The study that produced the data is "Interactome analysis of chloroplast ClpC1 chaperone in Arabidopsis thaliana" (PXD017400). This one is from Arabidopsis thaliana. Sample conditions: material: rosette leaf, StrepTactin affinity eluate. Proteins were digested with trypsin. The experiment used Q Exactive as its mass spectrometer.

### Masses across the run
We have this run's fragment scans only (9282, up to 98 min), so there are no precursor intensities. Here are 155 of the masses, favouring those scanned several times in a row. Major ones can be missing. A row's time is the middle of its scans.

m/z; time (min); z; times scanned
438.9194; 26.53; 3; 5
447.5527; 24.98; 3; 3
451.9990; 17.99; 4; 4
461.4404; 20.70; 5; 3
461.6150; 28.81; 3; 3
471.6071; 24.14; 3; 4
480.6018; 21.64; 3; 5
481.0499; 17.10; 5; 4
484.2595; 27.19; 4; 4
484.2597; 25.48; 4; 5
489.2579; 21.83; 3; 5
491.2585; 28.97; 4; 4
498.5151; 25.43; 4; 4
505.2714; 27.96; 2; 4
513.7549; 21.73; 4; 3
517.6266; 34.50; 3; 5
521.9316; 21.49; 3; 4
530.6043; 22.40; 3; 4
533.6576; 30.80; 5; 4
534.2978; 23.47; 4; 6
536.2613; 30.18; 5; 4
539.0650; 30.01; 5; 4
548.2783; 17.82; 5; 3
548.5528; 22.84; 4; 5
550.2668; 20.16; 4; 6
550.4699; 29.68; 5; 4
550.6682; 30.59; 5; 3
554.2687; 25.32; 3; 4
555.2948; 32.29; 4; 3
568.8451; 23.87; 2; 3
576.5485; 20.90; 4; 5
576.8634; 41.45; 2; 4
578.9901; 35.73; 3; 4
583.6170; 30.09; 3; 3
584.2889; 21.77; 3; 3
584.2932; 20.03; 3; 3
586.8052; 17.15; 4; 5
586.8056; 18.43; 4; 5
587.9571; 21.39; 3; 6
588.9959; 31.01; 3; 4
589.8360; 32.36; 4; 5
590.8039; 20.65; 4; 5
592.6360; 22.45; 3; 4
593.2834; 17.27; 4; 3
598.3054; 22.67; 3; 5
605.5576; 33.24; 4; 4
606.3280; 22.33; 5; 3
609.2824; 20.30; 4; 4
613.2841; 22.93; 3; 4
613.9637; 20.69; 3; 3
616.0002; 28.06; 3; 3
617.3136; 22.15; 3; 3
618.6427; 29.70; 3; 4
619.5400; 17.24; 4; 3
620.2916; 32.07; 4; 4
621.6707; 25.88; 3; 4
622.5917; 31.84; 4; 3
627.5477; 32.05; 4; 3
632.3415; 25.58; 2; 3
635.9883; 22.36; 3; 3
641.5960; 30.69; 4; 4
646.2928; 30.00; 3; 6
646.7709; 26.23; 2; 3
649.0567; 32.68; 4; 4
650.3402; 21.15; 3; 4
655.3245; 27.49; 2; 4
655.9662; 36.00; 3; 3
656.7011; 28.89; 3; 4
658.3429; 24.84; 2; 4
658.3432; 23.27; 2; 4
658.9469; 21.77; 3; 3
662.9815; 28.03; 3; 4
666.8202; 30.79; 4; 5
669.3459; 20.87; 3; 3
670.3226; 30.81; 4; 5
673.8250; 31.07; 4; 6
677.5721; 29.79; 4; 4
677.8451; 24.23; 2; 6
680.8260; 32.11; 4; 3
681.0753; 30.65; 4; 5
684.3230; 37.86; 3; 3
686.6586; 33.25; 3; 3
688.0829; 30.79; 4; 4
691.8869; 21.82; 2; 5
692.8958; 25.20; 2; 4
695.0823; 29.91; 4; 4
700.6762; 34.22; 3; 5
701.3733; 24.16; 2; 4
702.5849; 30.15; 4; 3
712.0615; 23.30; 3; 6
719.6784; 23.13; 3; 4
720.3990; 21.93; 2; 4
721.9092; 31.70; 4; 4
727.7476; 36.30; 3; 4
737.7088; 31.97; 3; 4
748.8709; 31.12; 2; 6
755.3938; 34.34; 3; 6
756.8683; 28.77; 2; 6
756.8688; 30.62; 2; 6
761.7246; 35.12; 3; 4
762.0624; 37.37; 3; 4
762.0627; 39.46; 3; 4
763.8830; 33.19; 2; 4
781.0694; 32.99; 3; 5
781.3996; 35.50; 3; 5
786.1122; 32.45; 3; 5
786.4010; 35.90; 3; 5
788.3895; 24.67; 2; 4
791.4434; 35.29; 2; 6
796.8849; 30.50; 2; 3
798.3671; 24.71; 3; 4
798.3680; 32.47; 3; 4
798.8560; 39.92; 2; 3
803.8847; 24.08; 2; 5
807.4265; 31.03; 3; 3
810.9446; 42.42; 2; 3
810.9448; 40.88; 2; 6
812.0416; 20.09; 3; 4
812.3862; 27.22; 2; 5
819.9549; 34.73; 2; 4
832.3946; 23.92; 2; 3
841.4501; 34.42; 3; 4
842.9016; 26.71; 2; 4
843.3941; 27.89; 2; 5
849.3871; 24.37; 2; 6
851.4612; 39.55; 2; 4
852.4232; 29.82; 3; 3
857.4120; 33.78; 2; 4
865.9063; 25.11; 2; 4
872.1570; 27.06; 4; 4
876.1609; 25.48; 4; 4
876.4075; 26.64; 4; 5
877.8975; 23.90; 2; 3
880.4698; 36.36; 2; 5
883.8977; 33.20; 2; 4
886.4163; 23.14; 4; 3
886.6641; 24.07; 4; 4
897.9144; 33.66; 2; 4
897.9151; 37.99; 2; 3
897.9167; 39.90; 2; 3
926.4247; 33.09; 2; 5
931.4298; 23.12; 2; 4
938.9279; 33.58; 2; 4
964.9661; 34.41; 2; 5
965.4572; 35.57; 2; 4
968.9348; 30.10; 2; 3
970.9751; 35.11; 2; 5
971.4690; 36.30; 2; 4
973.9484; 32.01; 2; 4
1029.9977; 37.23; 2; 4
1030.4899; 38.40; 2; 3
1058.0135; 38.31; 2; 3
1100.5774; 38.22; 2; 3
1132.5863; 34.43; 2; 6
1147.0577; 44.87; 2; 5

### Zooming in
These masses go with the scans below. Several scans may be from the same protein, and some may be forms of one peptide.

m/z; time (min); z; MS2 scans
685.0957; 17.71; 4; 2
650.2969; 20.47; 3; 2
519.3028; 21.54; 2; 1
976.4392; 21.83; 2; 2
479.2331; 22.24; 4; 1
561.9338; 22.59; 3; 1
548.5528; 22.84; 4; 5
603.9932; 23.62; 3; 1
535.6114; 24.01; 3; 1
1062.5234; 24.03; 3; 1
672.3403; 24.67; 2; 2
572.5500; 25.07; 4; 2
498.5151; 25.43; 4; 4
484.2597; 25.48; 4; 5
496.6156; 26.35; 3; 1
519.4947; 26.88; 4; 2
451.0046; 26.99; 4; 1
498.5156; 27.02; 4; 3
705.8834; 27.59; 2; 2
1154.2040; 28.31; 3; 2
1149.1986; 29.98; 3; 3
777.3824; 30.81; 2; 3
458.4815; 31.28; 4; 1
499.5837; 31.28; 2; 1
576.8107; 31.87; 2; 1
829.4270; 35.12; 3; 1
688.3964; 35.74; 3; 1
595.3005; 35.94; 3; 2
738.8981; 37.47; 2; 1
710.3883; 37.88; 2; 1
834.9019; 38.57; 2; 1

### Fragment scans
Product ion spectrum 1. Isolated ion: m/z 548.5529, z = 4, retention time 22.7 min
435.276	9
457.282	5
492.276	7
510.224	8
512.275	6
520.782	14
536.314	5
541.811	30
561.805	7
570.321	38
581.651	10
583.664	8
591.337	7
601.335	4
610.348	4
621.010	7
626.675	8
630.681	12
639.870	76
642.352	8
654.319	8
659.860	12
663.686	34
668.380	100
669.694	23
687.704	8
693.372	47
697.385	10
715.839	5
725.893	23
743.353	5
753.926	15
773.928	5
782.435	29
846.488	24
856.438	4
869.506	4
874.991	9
Labelled peaks: 492.276: y7^2 | 520.782: y8^2 | 570.321: y9^2 | 668.380: y11^2 | 725.893: y12^2 | 782.435: y13^2 | 846.488: y14^2 | 874.991: y15^2 | 583.664: y15^3 | 626.675: y16^3 | 669.694: y17^3 | 693.372: y18^3 | 856.438: b8 | 512.275: y8-NH3^2 | 561.805: y9-NH3^2 | 659.860: y11-NH3^2 | 773.928: y13-NH3^2
Proposed peptides:
- LAEEGKLDPVVGRQPQIE[Carbamidomethyl]R, 0.40
- LAEEGKLD[Carbamidomethyl]PVVGRQPQIER, 0.10
- LAEEGK[Carbamidomethyl]LDPVVGRQPQIER, 0.10
Protein: Chaperone protein ClpC1, chloroplastic (CLPC1, Q9FI56) (or a close relative), if the peptide is right

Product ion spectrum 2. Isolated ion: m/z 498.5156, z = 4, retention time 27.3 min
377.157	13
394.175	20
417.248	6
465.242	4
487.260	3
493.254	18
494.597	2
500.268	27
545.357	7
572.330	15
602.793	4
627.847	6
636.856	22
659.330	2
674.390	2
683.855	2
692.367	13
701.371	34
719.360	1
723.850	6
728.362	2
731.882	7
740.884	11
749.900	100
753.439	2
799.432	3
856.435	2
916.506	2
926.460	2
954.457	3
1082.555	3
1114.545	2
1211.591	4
Labelled peaks: no assignments
Proposed peptides: no reliable match

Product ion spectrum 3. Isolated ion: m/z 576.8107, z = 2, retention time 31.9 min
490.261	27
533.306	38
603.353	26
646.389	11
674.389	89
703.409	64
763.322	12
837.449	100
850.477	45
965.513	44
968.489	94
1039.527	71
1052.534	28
Labelled peaks: 490.261: y4 | 603.353: y5 | 674.389: y6 | 837.449: y7 | 968.489: y8 | 1039.527: y9
Proposed peptides:
- IAMYAIDSLR, 0.99
Protein: Brefeldin A-inhibited guanine nucleotide-exchange protein 5 (BIG5, F4IXW2)

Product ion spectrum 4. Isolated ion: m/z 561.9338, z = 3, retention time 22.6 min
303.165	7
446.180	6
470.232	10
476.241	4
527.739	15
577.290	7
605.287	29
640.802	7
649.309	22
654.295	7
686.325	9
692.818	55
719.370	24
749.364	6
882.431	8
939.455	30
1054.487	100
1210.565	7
Labelled peaks: 719.370: y6 | 882.431: y7 | 939.455: y8 | 470.232: y8^2 | 1054.487: y9 | 527.739: y9^2 | 1210.565: y11 | 649.309: y12^2 | 692.818: y13^2 | 749.364: y14^2 | 640.802: y12-NH3^2
Proposed peptides:
- DAISSGVDGYDAETRK, 0.99
Protein: Protein TIC110, chloroplastic (TIC110, Q8LPR9)

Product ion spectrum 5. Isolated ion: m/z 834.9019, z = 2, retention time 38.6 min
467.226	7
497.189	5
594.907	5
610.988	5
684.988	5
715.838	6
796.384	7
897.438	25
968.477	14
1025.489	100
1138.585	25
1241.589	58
Labelled peaks: 467.226: y3 | 796.384: y6 | 897.438: y7 | 968.477: y8 | 1025.489: y9 | 1138.585: y10
Proposed peptides:
- ELQC[Carbamidomethyl]IGATTLDEYR, 0.45
- ELQC[Carbamidomethyl]IGATTIDEYR, 0.45
Protein: Chaperone protein ClpC1, chloroplastic (CLPC1, Q9FI56) (or a close relative)

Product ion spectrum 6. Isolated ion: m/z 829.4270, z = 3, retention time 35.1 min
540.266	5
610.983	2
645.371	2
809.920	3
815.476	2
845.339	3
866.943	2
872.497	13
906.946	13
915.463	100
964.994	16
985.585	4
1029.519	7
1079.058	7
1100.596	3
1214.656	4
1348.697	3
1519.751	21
Labelled peaks: 645.371: y5 | 815.476: y7 | 872.497: y8 | 985.585: y9 | 1100.596: y10 | 1214.656: y11 | 1519.751: y13 | 809.920: y14^2 | 866.943: y15^2 | 915.463: y16^2 | 964.994: y17^2 | 1029.519: y18^2 | 1079.058: y19^2 | 906.946: y16-NH3^2 | 540.266: b5-H2O
Proposed peptides:
- ETVVEVPNVSW[Dioxidation]NDIGGLENVKR, 0.85
Protein: Cell division control protein 48 homolog A (CDC48A, P54609)

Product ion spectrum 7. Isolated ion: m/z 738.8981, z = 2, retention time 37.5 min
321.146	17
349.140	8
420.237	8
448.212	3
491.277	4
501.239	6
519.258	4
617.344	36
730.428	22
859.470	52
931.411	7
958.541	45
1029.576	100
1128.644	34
Labelled peaks: 617.344: y5 | 730.428: y6 | 859.470: y7 | 958.541: y8 | 1029.576: y9 | 1128.644: y10 | 519.258: b6
Proposed peptides:
- GSGFVAVEIPFTPR, 0.90
Protein: Chaperone protein ClpC1, chloroplastic (CLPC1, Q9FI56) (or a close relative)

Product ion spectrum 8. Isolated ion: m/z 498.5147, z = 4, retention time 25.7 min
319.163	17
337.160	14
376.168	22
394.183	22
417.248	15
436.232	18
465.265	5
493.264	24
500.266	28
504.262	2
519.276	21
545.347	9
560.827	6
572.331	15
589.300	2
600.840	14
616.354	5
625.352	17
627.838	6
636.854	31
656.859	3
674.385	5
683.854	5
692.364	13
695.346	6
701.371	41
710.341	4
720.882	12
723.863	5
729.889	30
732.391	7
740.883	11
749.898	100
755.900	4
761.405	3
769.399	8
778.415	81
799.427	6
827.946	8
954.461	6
Labelled peaks: 417.248: y3 | 545.347: y4 | 674.385: y5 | 572.331: y9^2 | 636.854: y10^2 | 729.889: y11^2 | 778.415: y12^2 | 519.276: y12^3 | 827.946: y13^2 | 337.160: b3 | 436.232: b4 | 723.863: b12^2 | 627.838: y10-H2O^2 | 720.882: y11-H2O^2 | 769.399: y12-H2O^2
Proposed peptides:
- HAQVPE[Carbamidomethyl]EARELEKELR, 0.50
- [Carbamidomethyl]-HAQVPEEARELEKELR, 0.10
- H[Carbamidomethyl]AQVPEEARELEKELR, 0.05
Protein: Chaperone protein ClpC1, chloroplastic (CLPC1, Q9FI56), if the peptide is right

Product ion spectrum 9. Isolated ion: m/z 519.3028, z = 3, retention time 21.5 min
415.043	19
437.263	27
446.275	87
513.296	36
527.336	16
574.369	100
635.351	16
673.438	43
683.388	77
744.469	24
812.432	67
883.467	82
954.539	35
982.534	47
Labelled peaks: 446.275: y4 | 574.369: y5 | 673.438: y6 | 744.469: y7 | 437.263: y8^2 | 683.388: b6 | 812.432: b7 | 883.467: b8 | 982.534: b9 | 635.351: y12-NH3^2 | 954.539: a9 | 513.296: precursor-H2O^3
Proposed peptides:
- RIIGQDEAVKAISR, 0.90
Protein: Chaperone protein ClpC1, chloroplastic (CLPC1, Q9FI56)

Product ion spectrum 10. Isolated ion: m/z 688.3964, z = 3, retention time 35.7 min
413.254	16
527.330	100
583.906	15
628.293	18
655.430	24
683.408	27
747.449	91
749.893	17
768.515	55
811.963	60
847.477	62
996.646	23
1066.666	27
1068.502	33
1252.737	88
Labelled peaks: 527.330: y5 | 655.430: y6 | 768.515: y7 | 1066.666: y10 | 1252.737: y12 | 683.408: y13^2 | 747.449: y15^2 | 811.963: y16^2 | 847.477: y17^2 | 413.254: y4-NH3
Proposed peptides:
- IGAGAAEGAIDAANILKPALAR, 0.90
Protein: Chaperone protein ClpC1, chloroplastic (CLPC1, Q9FI56) (or a close relative)

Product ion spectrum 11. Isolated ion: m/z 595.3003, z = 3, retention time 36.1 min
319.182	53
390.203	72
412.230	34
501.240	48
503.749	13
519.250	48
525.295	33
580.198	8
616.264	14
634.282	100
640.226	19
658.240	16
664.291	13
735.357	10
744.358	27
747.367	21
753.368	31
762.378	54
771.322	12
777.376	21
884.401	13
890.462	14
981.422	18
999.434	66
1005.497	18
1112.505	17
Labelled peaks: 390.203: y4 | 519.250: y5 | 658.240: y6 | 771.322: y7 | 884.401: y8 | 999.434: y9 | 1112.505: y10 | 762.378: y14^2 | 501.240: y5-H2O | 640.226: y6-H2O | 981.422: y9-H2O | 753.368: b14-NH3^2
Proposed peptides:
- FLPDKAIDLIDEAGSR + an aluminium ion in place of three protons (+23.958 Da) (site open), 0.90
Protein: Chaperone protein ClpC1, chloroplastic (CLPC1, Q9FI56) (or a close relative)

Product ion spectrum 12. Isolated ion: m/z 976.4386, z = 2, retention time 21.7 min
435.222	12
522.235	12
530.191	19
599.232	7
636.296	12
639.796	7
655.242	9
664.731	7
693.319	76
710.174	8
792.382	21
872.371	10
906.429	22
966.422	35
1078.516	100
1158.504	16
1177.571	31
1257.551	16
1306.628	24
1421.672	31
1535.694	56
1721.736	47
Labelled peaks: 435.222: y4 | 636.296: y7 | 693.319: y8 | 792.382: y9 | 906.429: y10 | 1078.516: y12 | 1177.571: y13 | 1306.628: y14 | 1421.672: y15 | 1535.694: y16 | 1721.736: y18
Proposed peptides:
- MVGENN[Deamidated]EVTANVGGGSSSNK, 0.75
- MVGEN[Deamidated]NEVTANVGGGSSSNK, 0.20
Protein: Chaperone protein ClpC1, chloroplastic (CLPC1, Q9FI56)

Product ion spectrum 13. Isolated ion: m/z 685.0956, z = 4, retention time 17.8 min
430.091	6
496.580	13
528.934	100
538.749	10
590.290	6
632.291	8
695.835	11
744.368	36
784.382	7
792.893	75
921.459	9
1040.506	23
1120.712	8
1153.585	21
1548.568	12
Labelled peaks: 590.290: y6 | 695.835: y14^2 | 744.368: y15^2 | 496.580: y15^3 | 792.893: y16^2 | 528.934: y16^3 | 921.459: y19^2 | 1040.506: b11 | 1153.585: b12 | 784.382: y16-NH3^2
Proposed peptides:
- IGTHGTSLESGIPPKADGSEGRPSSSGR, 0.90
Protein: Brefeldin A-inhibited guanine nucleotide-exchange protein 5 (BIG5, F4IXW2)

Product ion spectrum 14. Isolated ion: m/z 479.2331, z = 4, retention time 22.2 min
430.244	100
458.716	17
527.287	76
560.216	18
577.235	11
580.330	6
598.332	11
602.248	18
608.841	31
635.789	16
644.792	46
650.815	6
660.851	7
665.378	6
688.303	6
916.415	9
Labelled peaks: 430.244: y4 | 527.287: y5 | 598.332: y6 | 560.216: b5 | 688.303: b6 | 916.415: b8 | 458.716: b8^2 | 602.248: b11^2 | 580.330: y6-H2O
Proposed peptides:
- HGSYDKLDDDGLAPPGTR, 0.90
Protein: DNA-directed RNA polymerase II subunit 2 (NRPB2, P38420)

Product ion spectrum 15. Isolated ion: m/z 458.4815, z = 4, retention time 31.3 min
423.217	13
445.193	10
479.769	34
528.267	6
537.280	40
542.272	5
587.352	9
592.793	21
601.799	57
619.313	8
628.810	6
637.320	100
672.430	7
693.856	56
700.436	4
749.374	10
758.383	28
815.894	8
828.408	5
Labelled peaks: 542.272: y4 | 423.217: y6^2 | 479.769: y7^2 | 537.280: y8^2 | 601.799: y9^2 | 637.320: y10^2 | 693.856: y11^2 | 758.383: y12^2 | 815.894: y13^2 | 445.193: b4 | 828.408: y6-NH3 | 528.267: y8-H2O^2 | 592.793: y9-H2O^2 | 628.810: y10-NH3^2 | 749.374: y12-H2O^2
Proposed peptides:
- LSDELAEDLFREHTR, 0.99
Protein: Protein TIC110, chloroplastic (TIC110, Q8LPR9)

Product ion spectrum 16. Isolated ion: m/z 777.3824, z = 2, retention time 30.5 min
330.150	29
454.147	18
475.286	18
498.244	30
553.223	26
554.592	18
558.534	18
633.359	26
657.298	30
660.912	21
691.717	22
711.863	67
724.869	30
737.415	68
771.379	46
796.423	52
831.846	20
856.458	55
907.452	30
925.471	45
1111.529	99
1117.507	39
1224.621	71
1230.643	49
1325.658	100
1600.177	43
Labelled peaks: 475.286: y4 | 633.359: y6 | 796.423: y7 | 925.471: y8 | 1111.529: y9 | 1224.621: y10 | 1325.658: y11 | 711.863: y12^2 | 330.150: b3 | 907.452: y8-H2O
Proposed peptides:
- MPTLE[Carbamidomethyl]EYGTNLTK, 0.75
Protein: Chaperone protein ClpC1, chloroplastic (CLPC1, Q9FI56) (or a close relative), if the peptide is right

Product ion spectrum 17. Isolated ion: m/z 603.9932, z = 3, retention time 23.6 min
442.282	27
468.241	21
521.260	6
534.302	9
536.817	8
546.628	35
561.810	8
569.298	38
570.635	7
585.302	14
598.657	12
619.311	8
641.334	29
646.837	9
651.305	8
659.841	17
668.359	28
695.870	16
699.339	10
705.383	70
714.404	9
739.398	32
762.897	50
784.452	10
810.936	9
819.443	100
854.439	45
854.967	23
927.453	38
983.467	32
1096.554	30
Labelled peaks: 468.241: y4 | 569.298: y5 | 668.359: y6 | 739.398: y7 | 854.439: y8 | 983.467: y9 | 1096.554: y10 | 641.334: y12^2 | 705.383: y13^2 | 762.897: y14^2 | 819.443: y15^2 | 546.628: y15^3 | 854.967: y16^2 | 714.404: b7 | 810.936: y15-NH3^2
Proposed peptides:
- TALDKGKLEDAVTYGTK, 0.99
Protein: Protein REDUCED CHLOROPLAST COVERAGE 1 (REC1, F4HS99)

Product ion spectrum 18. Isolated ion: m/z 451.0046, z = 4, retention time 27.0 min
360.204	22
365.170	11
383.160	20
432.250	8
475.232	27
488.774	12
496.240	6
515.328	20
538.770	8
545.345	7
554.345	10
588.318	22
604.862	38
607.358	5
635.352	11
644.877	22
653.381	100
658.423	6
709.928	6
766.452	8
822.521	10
Labelled peaks: 515.328: y4 | 822.521: y7 | 554.345: y9^2 | 604.862: y10^2 | 653.381: y11^2 | 709.928: y12^2 | 496.240: b4 | 538.770: b9^2 | 644.877: y11-NH3^2
Proposed peptides:
- MNHIPTERPPLNLLR, 0.99
Protein: Brefeldin A-inhibited guanine nucleotide-exchange protein 5 (BIG5, F4IXW2)

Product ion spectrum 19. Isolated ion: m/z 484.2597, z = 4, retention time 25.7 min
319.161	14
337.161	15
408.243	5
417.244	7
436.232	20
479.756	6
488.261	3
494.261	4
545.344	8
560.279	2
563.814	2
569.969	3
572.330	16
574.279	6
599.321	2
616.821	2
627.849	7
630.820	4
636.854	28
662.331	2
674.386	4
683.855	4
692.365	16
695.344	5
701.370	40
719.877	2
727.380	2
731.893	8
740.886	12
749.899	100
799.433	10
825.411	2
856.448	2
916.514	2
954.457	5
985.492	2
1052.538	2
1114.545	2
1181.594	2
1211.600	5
Labelled peaks: 417.244: y3 | 545.344: y4 | 674.386: y5 | 916.514: y7 | 572.330: y9^2 | 636.854: y10^2 | 701.370: y11^2 | 749.899: y12^2 | 799.433: y13^2 | 337.161: b3 | 436.232: b4 | 662.331: b6 | 574.279: b10^2 | 630.820: b11^2 | 695.344: b12^2 | 563.814: y9-NH3^2 | 627.849: y10-H2O^2 | 692.365: y11-H2O^2 | 740.886: y12-H2O^2 | 479.756: precursor-H2O^4
Proposed peptides:
- HAQVPEEARELEKELR, 0.99
Protein: Chaperone protein ClpC1, chloroplastic (CLPC1, Q9FI56)

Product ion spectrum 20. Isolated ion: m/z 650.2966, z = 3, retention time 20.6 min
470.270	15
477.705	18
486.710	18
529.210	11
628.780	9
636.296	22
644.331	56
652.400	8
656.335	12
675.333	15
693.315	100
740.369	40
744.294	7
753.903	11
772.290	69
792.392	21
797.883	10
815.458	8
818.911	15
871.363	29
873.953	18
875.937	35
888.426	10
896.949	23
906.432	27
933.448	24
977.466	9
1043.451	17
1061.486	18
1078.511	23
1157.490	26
Labelled peaks: 636.296: y7 | 693.315: y8 | 792.392: y9 | 906.432: y10 | 977.466: y11 | 1078.511: y12 | 529.210: b5 | 772.290: b7 | 871.363: b8 | 1043.451: b10 | 1157.490: b11 | 888.426: y10-H2O | 1061.486: y12-NH3 | 744.294: a7
Proposed peptides:
- M[Oxidation]VGE[Dehydrated]NNEVTANVGGGSSSNK, 0.25
- M[Oxidation]VGENNE[Dehydrated]VTANVGGGSSSNK, 0.10
Protein: Chaperone protein ClpC1, chloroplastic (CLPC1, Q9FI56), if the peptide is right

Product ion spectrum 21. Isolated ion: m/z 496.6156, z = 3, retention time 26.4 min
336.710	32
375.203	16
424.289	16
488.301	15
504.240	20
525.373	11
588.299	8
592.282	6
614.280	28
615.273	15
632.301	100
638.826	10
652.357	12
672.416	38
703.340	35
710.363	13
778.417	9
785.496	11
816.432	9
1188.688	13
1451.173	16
Labelled peaks: 375.203: y3 | 504.240: y4 | 632.301: y5 | 703.340: y6 | 816.432: y7 | 588.299: y10^2 | 652.357: y11^2 | 525.373: b5 | 672.416: b6 | 336.710: b6^2 | 785.496: b7 | 614.280: y5-H2O | 615.273: y5-NH3
Proposed peptides:
- AIKVIM[Oxidation]LAQEEAR, 0.99
Protein: Chaperone protein ClpC1, chloroplastic (CLPC1, Q9FI56)

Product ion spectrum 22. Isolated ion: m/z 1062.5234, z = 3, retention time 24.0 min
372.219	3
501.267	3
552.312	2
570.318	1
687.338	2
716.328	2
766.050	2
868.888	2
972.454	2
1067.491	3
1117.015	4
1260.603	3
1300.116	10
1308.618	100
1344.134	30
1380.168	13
Labelled peaks: 372.219: y3 | 501.267: y4 | 687.338: y6 | 972.454: y9 | 1308.618: y26^2 | 1344.134: y27^2 | 570.318: b6 | 1300.116: y26-NH3^2 | 552.312: b6-H2O
Proposed peptides:
- VVTQAAPSSIVESSQAEGGGEKTGVEADEPQK, 0.60
Protein: Brefeldin A-inhibited guanine nucleotide-exchange protein 5 (BIG5, F4IXW2), if the peptide is right

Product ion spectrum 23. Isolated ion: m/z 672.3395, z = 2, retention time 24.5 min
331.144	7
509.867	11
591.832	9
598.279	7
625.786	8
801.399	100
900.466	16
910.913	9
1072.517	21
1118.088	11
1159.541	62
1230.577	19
Labelled peaks: 801.399: y7 | 900.466: y8 | 1072.517: y10 | 1159.541: y11 | 1230.577: y12
Proposed peptides:
- IASGDVPET[Formyl]IEGK, 0.35
Protein: Chaperone protein ClpC1, chloroplastic (CLPC1, Q9FI56) (or a close relative), if the peptide is right

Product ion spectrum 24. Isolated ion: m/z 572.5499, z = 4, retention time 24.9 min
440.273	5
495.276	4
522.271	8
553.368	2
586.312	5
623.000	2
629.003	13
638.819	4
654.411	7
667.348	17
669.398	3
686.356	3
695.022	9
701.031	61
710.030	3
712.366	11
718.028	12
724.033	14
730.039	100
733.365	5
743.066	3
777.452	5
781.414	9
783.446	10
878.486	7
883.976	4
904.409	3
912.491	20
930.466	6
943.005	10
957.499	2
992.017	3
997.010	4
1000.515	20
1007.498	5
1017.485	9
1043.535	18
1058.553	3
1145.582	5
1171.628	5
Labelled peaks: 440.273: y3 | 654.411: y5 | 783.446: y6 | 912.491: y7 | 1043.535: y8 | 522.271: y8^2 | 1171.628: y9 | 586.312: y9^2 | 777.452: y12^2 | 878.486: y14^2 | 943.005: y15^2 | 629.003: y15^3 | 1000.515: y16^2 | 667.348: y16^3 | 701.031: y17^3 | 730.039: y18^3 | 992.017: y16-NH3^2
Proposed peptides:
- VSTDESDRLLKMEETLHKR, 0.99
Protein: Chaperone protein ClpC1, chloroplastic (CLPC1, Q9FI56)

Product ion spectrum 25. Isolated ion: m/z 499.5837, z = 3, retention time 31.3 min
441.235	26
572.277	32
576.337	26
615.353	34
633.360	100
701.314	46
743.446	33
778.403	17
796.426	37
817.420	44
Labelled peaks: 576.337: y5 | 633.360: y6 | 796.426: y7 | 572.277: b5 | 701.314: b6 | 615.353: y6-H2O | 441.235: int. PTLE
Proposed peptides:
- MPTLEEYGTNLTK, 0.90
Protein: Chaperone protein ClpC1, chloroplastic (CLPC1, Q9FI56) (or a close relative)

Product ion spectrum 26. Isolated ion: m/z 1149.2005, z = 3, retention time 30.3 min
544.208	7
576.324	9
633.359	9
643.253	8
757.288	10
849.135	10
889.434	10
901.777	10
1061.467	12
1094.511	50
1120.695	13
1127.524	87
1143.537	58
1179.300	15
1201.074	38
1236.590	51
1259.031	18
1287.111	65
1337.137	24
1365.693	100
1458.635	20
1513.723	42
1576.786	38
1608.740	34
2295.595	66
Labelled peaks: 633.359: y6 | 1365.693: y12 | 1094.511: y21^2 | 1201.074: y23^2 | 1236.590: y24^2 | 1287.111: y25^2 | 757.288: b7-NH3
Proposed peptides:
- MVGENNEVTANVGGGSSSN[Deamidated]KM[Oxidation]PTLEEYGTNLTK, 0.50
Protein: Chaperone protein ClpC1, chloroplastic (CLPC1, Q9FI56), if the peptide is right

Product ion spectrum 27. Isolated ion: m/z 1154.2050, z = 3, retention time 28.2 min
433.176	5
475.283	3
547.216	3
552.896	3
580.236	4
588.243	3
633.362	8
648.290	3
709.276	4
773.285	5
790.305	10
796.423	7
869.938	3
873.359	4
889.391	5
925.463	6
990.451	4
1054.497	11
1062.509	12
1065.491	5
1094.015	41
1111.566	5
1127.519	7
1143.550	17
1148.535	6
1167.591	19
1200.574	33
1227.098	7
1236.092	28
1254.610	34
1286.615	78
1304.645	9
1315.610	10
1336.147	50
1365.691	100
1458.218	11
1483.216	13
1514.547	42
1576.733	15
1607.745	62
Labelled peaks: 633.362: y6 | 796.423: y7 | 925.463: y8 | 1054.497: y9 | 1167.591: y10 | 1365.691: y12 | 1094.015: y21^2 | 1143.550: y22^2 | 1200.574: y23^2 | 1236.092: y24^2 | 1286.615: y25^2 | 1336.147: y26^2 | 1607.745: y31^2 | 433.176: b4 | 547.216: b5 | 790.305: b7 | 1254.610: y25-CH4SO^2 | 773.285: b7-NH3 | 1148.535: precursor-NH3^3
Proposed peptides:
- M[Oxidation]VGENNEVTANVGGGSSSNKM[Oxidation]PTLEEYGTNLTK, 0.99
Protein: Chaperone protein ClpC1, chloroplastic (CLPC1, Q9FI56)

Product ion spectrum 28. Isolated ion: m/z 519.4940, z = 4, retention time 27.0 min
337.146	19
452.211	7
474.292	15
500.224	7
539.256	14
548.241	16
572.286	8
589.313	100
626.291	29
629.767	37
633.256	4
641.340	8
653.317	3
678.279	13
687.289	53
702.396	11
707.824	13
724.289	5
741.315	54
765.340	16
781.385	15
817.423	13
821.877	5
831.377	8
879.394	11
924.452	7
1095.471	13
Labelled peaks: 539.256: y4 | 626.291: y5 | 741.315: y6 | 1095.471: y9 | 548.241: y9^2 | 629.767: y10^2 | 687.289: y11^2 | 474.292: b4 | 589.313: b5 | 702.396: b6 | 817.423: b7 | 724.289: y6-NH3 | 678.279: y11-H2O^2 | 572.286: b5-NH3
Proposed peptides:
- RIGFDLDYD[Dehydrated]EKDSSYNR, 0.60
- RIGFDLDYDE[Dehydrated]KDSSYNR, 0.25
Protein: Chaperone protein ClpC1, chloroplastic (CLPC1, Q9FI56)

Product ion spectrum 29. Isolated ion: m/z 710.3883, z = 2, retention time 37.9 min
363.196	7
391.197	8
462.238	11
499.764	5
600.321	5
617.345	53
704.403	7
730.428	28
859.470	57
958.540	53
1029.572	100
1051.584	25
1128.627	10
Relative to scan 7, this peptide measures about 57.02 Da lighter. The peaks in common include scan 7's y5, y6, y7, y8, y9 and y10. Shifted by that mass: that scan's b6 to 462.238 (b5 here).
Labelled peaks: 617.345: y5 | 730.428: y6 | 859.470: y7 | 958.540: y8 | 1029.572: y9 | 1128.627: y10 | 391.197: b4 | 462.238: b5 | 600.321: y5-NH3
Proposed peptides:
- SGFVAVEIPFTPR, 0.99
Protein: Chaperone protein ClpC1, chloroplastic (CLPC1, Q9FI56) (or a close relative)

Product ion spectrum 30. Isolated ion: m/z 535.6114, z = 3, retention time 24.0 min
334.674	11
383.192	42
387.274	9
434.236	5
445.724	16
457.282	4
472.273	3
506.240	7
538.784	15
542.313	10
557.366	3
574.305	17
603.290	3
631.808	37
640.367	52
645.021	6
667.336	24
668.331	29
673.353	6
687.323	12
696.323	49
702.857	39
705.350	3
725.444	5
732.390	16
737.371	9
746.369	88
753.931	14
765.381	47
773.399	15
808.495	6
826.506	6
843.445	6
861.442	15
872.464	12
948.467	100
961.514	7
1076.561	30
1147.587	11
Labelled peaks: 387.274: y3 | 732.390: y6 | 861.442: y7 | 948.467: y8 | 1076.561: y9 | 538.784: y9^2 | 1147.587: y10 | 574.305: y10^2 | 631.808: y11^2 | 667.336: y12^2 | 702.857: y13^2 | 746.369: y14^2 | 737.371: y14-H2O^2
Proposed peptides:
- ISAADAKSETEDIVR, 0.99
Protein: Brefeldin A-inhibited guanine nucleotide-exchange protein 5 (BIG5, F4IXW2)

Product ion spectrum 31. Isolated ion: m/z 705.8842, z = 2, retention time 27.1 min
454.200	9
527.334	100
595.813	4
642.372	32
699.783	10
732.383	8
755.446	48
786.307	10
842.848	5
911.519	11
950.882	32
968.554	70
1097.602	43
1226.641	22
Labelled peaks: 527.334: y5 | 755.446: y7 | 911.519: y8 | 968.554: y9 | 1097.602: y10 | 1226.641: y11
Proposed peptides:
- LAEEGK[Formyl]LDPVVGR, 0.90
Protein: Chaperone protein ClpC1, chloroplastic (CLPC1, Q9FI56) (or a close relative)

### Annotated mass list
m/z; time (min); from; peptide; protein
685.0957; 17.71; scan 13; IGTHGTSLESGIPPKADGSEGRPSSSGR; BIG5
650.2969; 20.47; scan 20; M[Oxidation]VGE[Dehydrated]NNEVTANVGGGSSSNK (only a guess); CLPC1, if the peptide is right
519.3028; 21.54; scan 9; RIIGQDEAVKAISR; CLPC1
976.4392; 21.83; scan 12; MVGENN[Deamidated]EVTANVGGGSSSNK (site uncertain); CLPC1
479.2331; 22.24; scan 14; HGSYDKLDDDGLAPPGTR; NRPB2
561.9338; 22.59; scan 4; DAISSGVDGYDAETRK; TIC110
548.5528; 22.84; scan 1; LAEEGKLDPVVGRQPQIE[Carbamidomethyl]R (only a guess); CLPC1 (or a close relative), if the peptide is right
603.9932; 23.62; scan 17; TALDKGKLEDAVTYGTK; REC1
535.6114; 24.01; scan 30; ISAADAKSETEDIVR; BIG5
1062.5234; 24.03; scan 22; VVTQAAPSSIVESSQAEGGGEKTGVEADEPQK (uncertain); BIG5, if the peptide is right
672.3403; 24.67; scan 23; IASGDVPET[Formyl]IEGK (only a guess); CLPC1 (or a close relative), if the peptide is right
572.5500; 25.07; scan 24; VSTDESDRLLKMEETLHKR; CLPC1
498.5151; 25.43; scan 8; HAQVPE[Carbamidomethyl]EARELEKELR (uncertain); CLPC1, if the peptide is right
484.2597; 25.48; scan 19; HAQVPEEARELEKELR; CLPC1
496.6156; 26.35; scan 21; AIKVIM[Oxidation]LAQEEAR; CLPC1
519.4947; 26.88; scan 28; RIGFDLDYD[Dehydrated]EKDSSYNR (site uncertain); CLPC1
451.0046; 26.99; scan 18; MNHIPTERPPLNLLR; BIG5
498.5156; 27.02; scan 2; not assigned; -
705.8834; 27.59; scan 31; LAEEGK[Formyl]LDPVVGR; CLPC1 (or a close relative)
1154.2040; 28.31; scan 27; M[Oxidation]VGENNEVTANVGGGSSSNKM[Oxidation]PTLEEYGTNLTK; CLPC1
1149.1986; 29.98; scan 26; MVGENNEVTANVGGGSSSN[Deamidated]KM[Oxidation]PTLEEYGTNLTK (only a guess); CLPC1, if the peptide is right
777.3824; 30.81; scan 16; MPTLE[Carbamidomethyl]EYGTNLTK (uncertain); CLPC1 (or a close relative), if the peptide is right
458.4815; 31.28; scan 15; LSDELAEDLFREHTR; TIC110
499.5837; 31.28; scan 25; MPTLEEYGTNLTK; CLPC1 (or a close relative)
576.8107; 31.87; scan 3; IAMYAIDSLR; BIG5
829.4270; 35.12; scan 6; ETVVEVPNVSW[Dioxidation]NDIGGLENVKR; CDC48A
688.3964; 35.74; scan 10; IGAGAAEGAIDAANILKPALAR; CLPC1 (or a close relative)
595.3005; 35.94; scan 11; FLPDKAIDLIDEAGSR and an aluminium ion in place of three protons (+23.958 Da), position not fixed by the fragments; CLPC1 (or a close relative)
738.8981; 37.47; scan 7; GSGFVAVEIPFTPR; CLPC1 (or a close relative)
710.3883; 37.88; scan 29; SGFVAVEIPFTPR; CLPC1 (or a close relative)
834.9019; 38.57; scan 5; ELQC[Carbamidomethyl]IGATTLDEYR (I or L uncertain); CLPC1 (or a close relative)

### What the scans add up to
- Scans 3, 13, 18 and 30: 4 peptides of Brefeldin A-inhibited guanine nucleotide-exchange protein 5 (BIG5, F4IXW2). These scans cover residues 797-811, 1059-1068, 1442-1469 and 1594-1608 of its 1739 residues. Scan 22 may belong here too.
- Scans 4 and 15: 2 peptides of Protein TIC110, chloroplastic (TIC110, Q8LPR9). These scans cover residues 333-347 and 572-587 of its 1016 residues.
- Scans 5, 7, 9, 10, 11, 12, 19, 21, 24, 25, 27, 28, 29 and 31: 14 peptides of Chaperone protein ClpC1, chloroplastic (CLPC1, Q9FI56). These scans cover residues 102-114, 163-176, 234-279, 379-400, 402-415, 480-495, 500-515, 591-622 and 771-787 of its 929 residues. 7 of the peptides could also come from a close relative. Scans 1, 8, 16, 20, 23 and 26 may belong here too.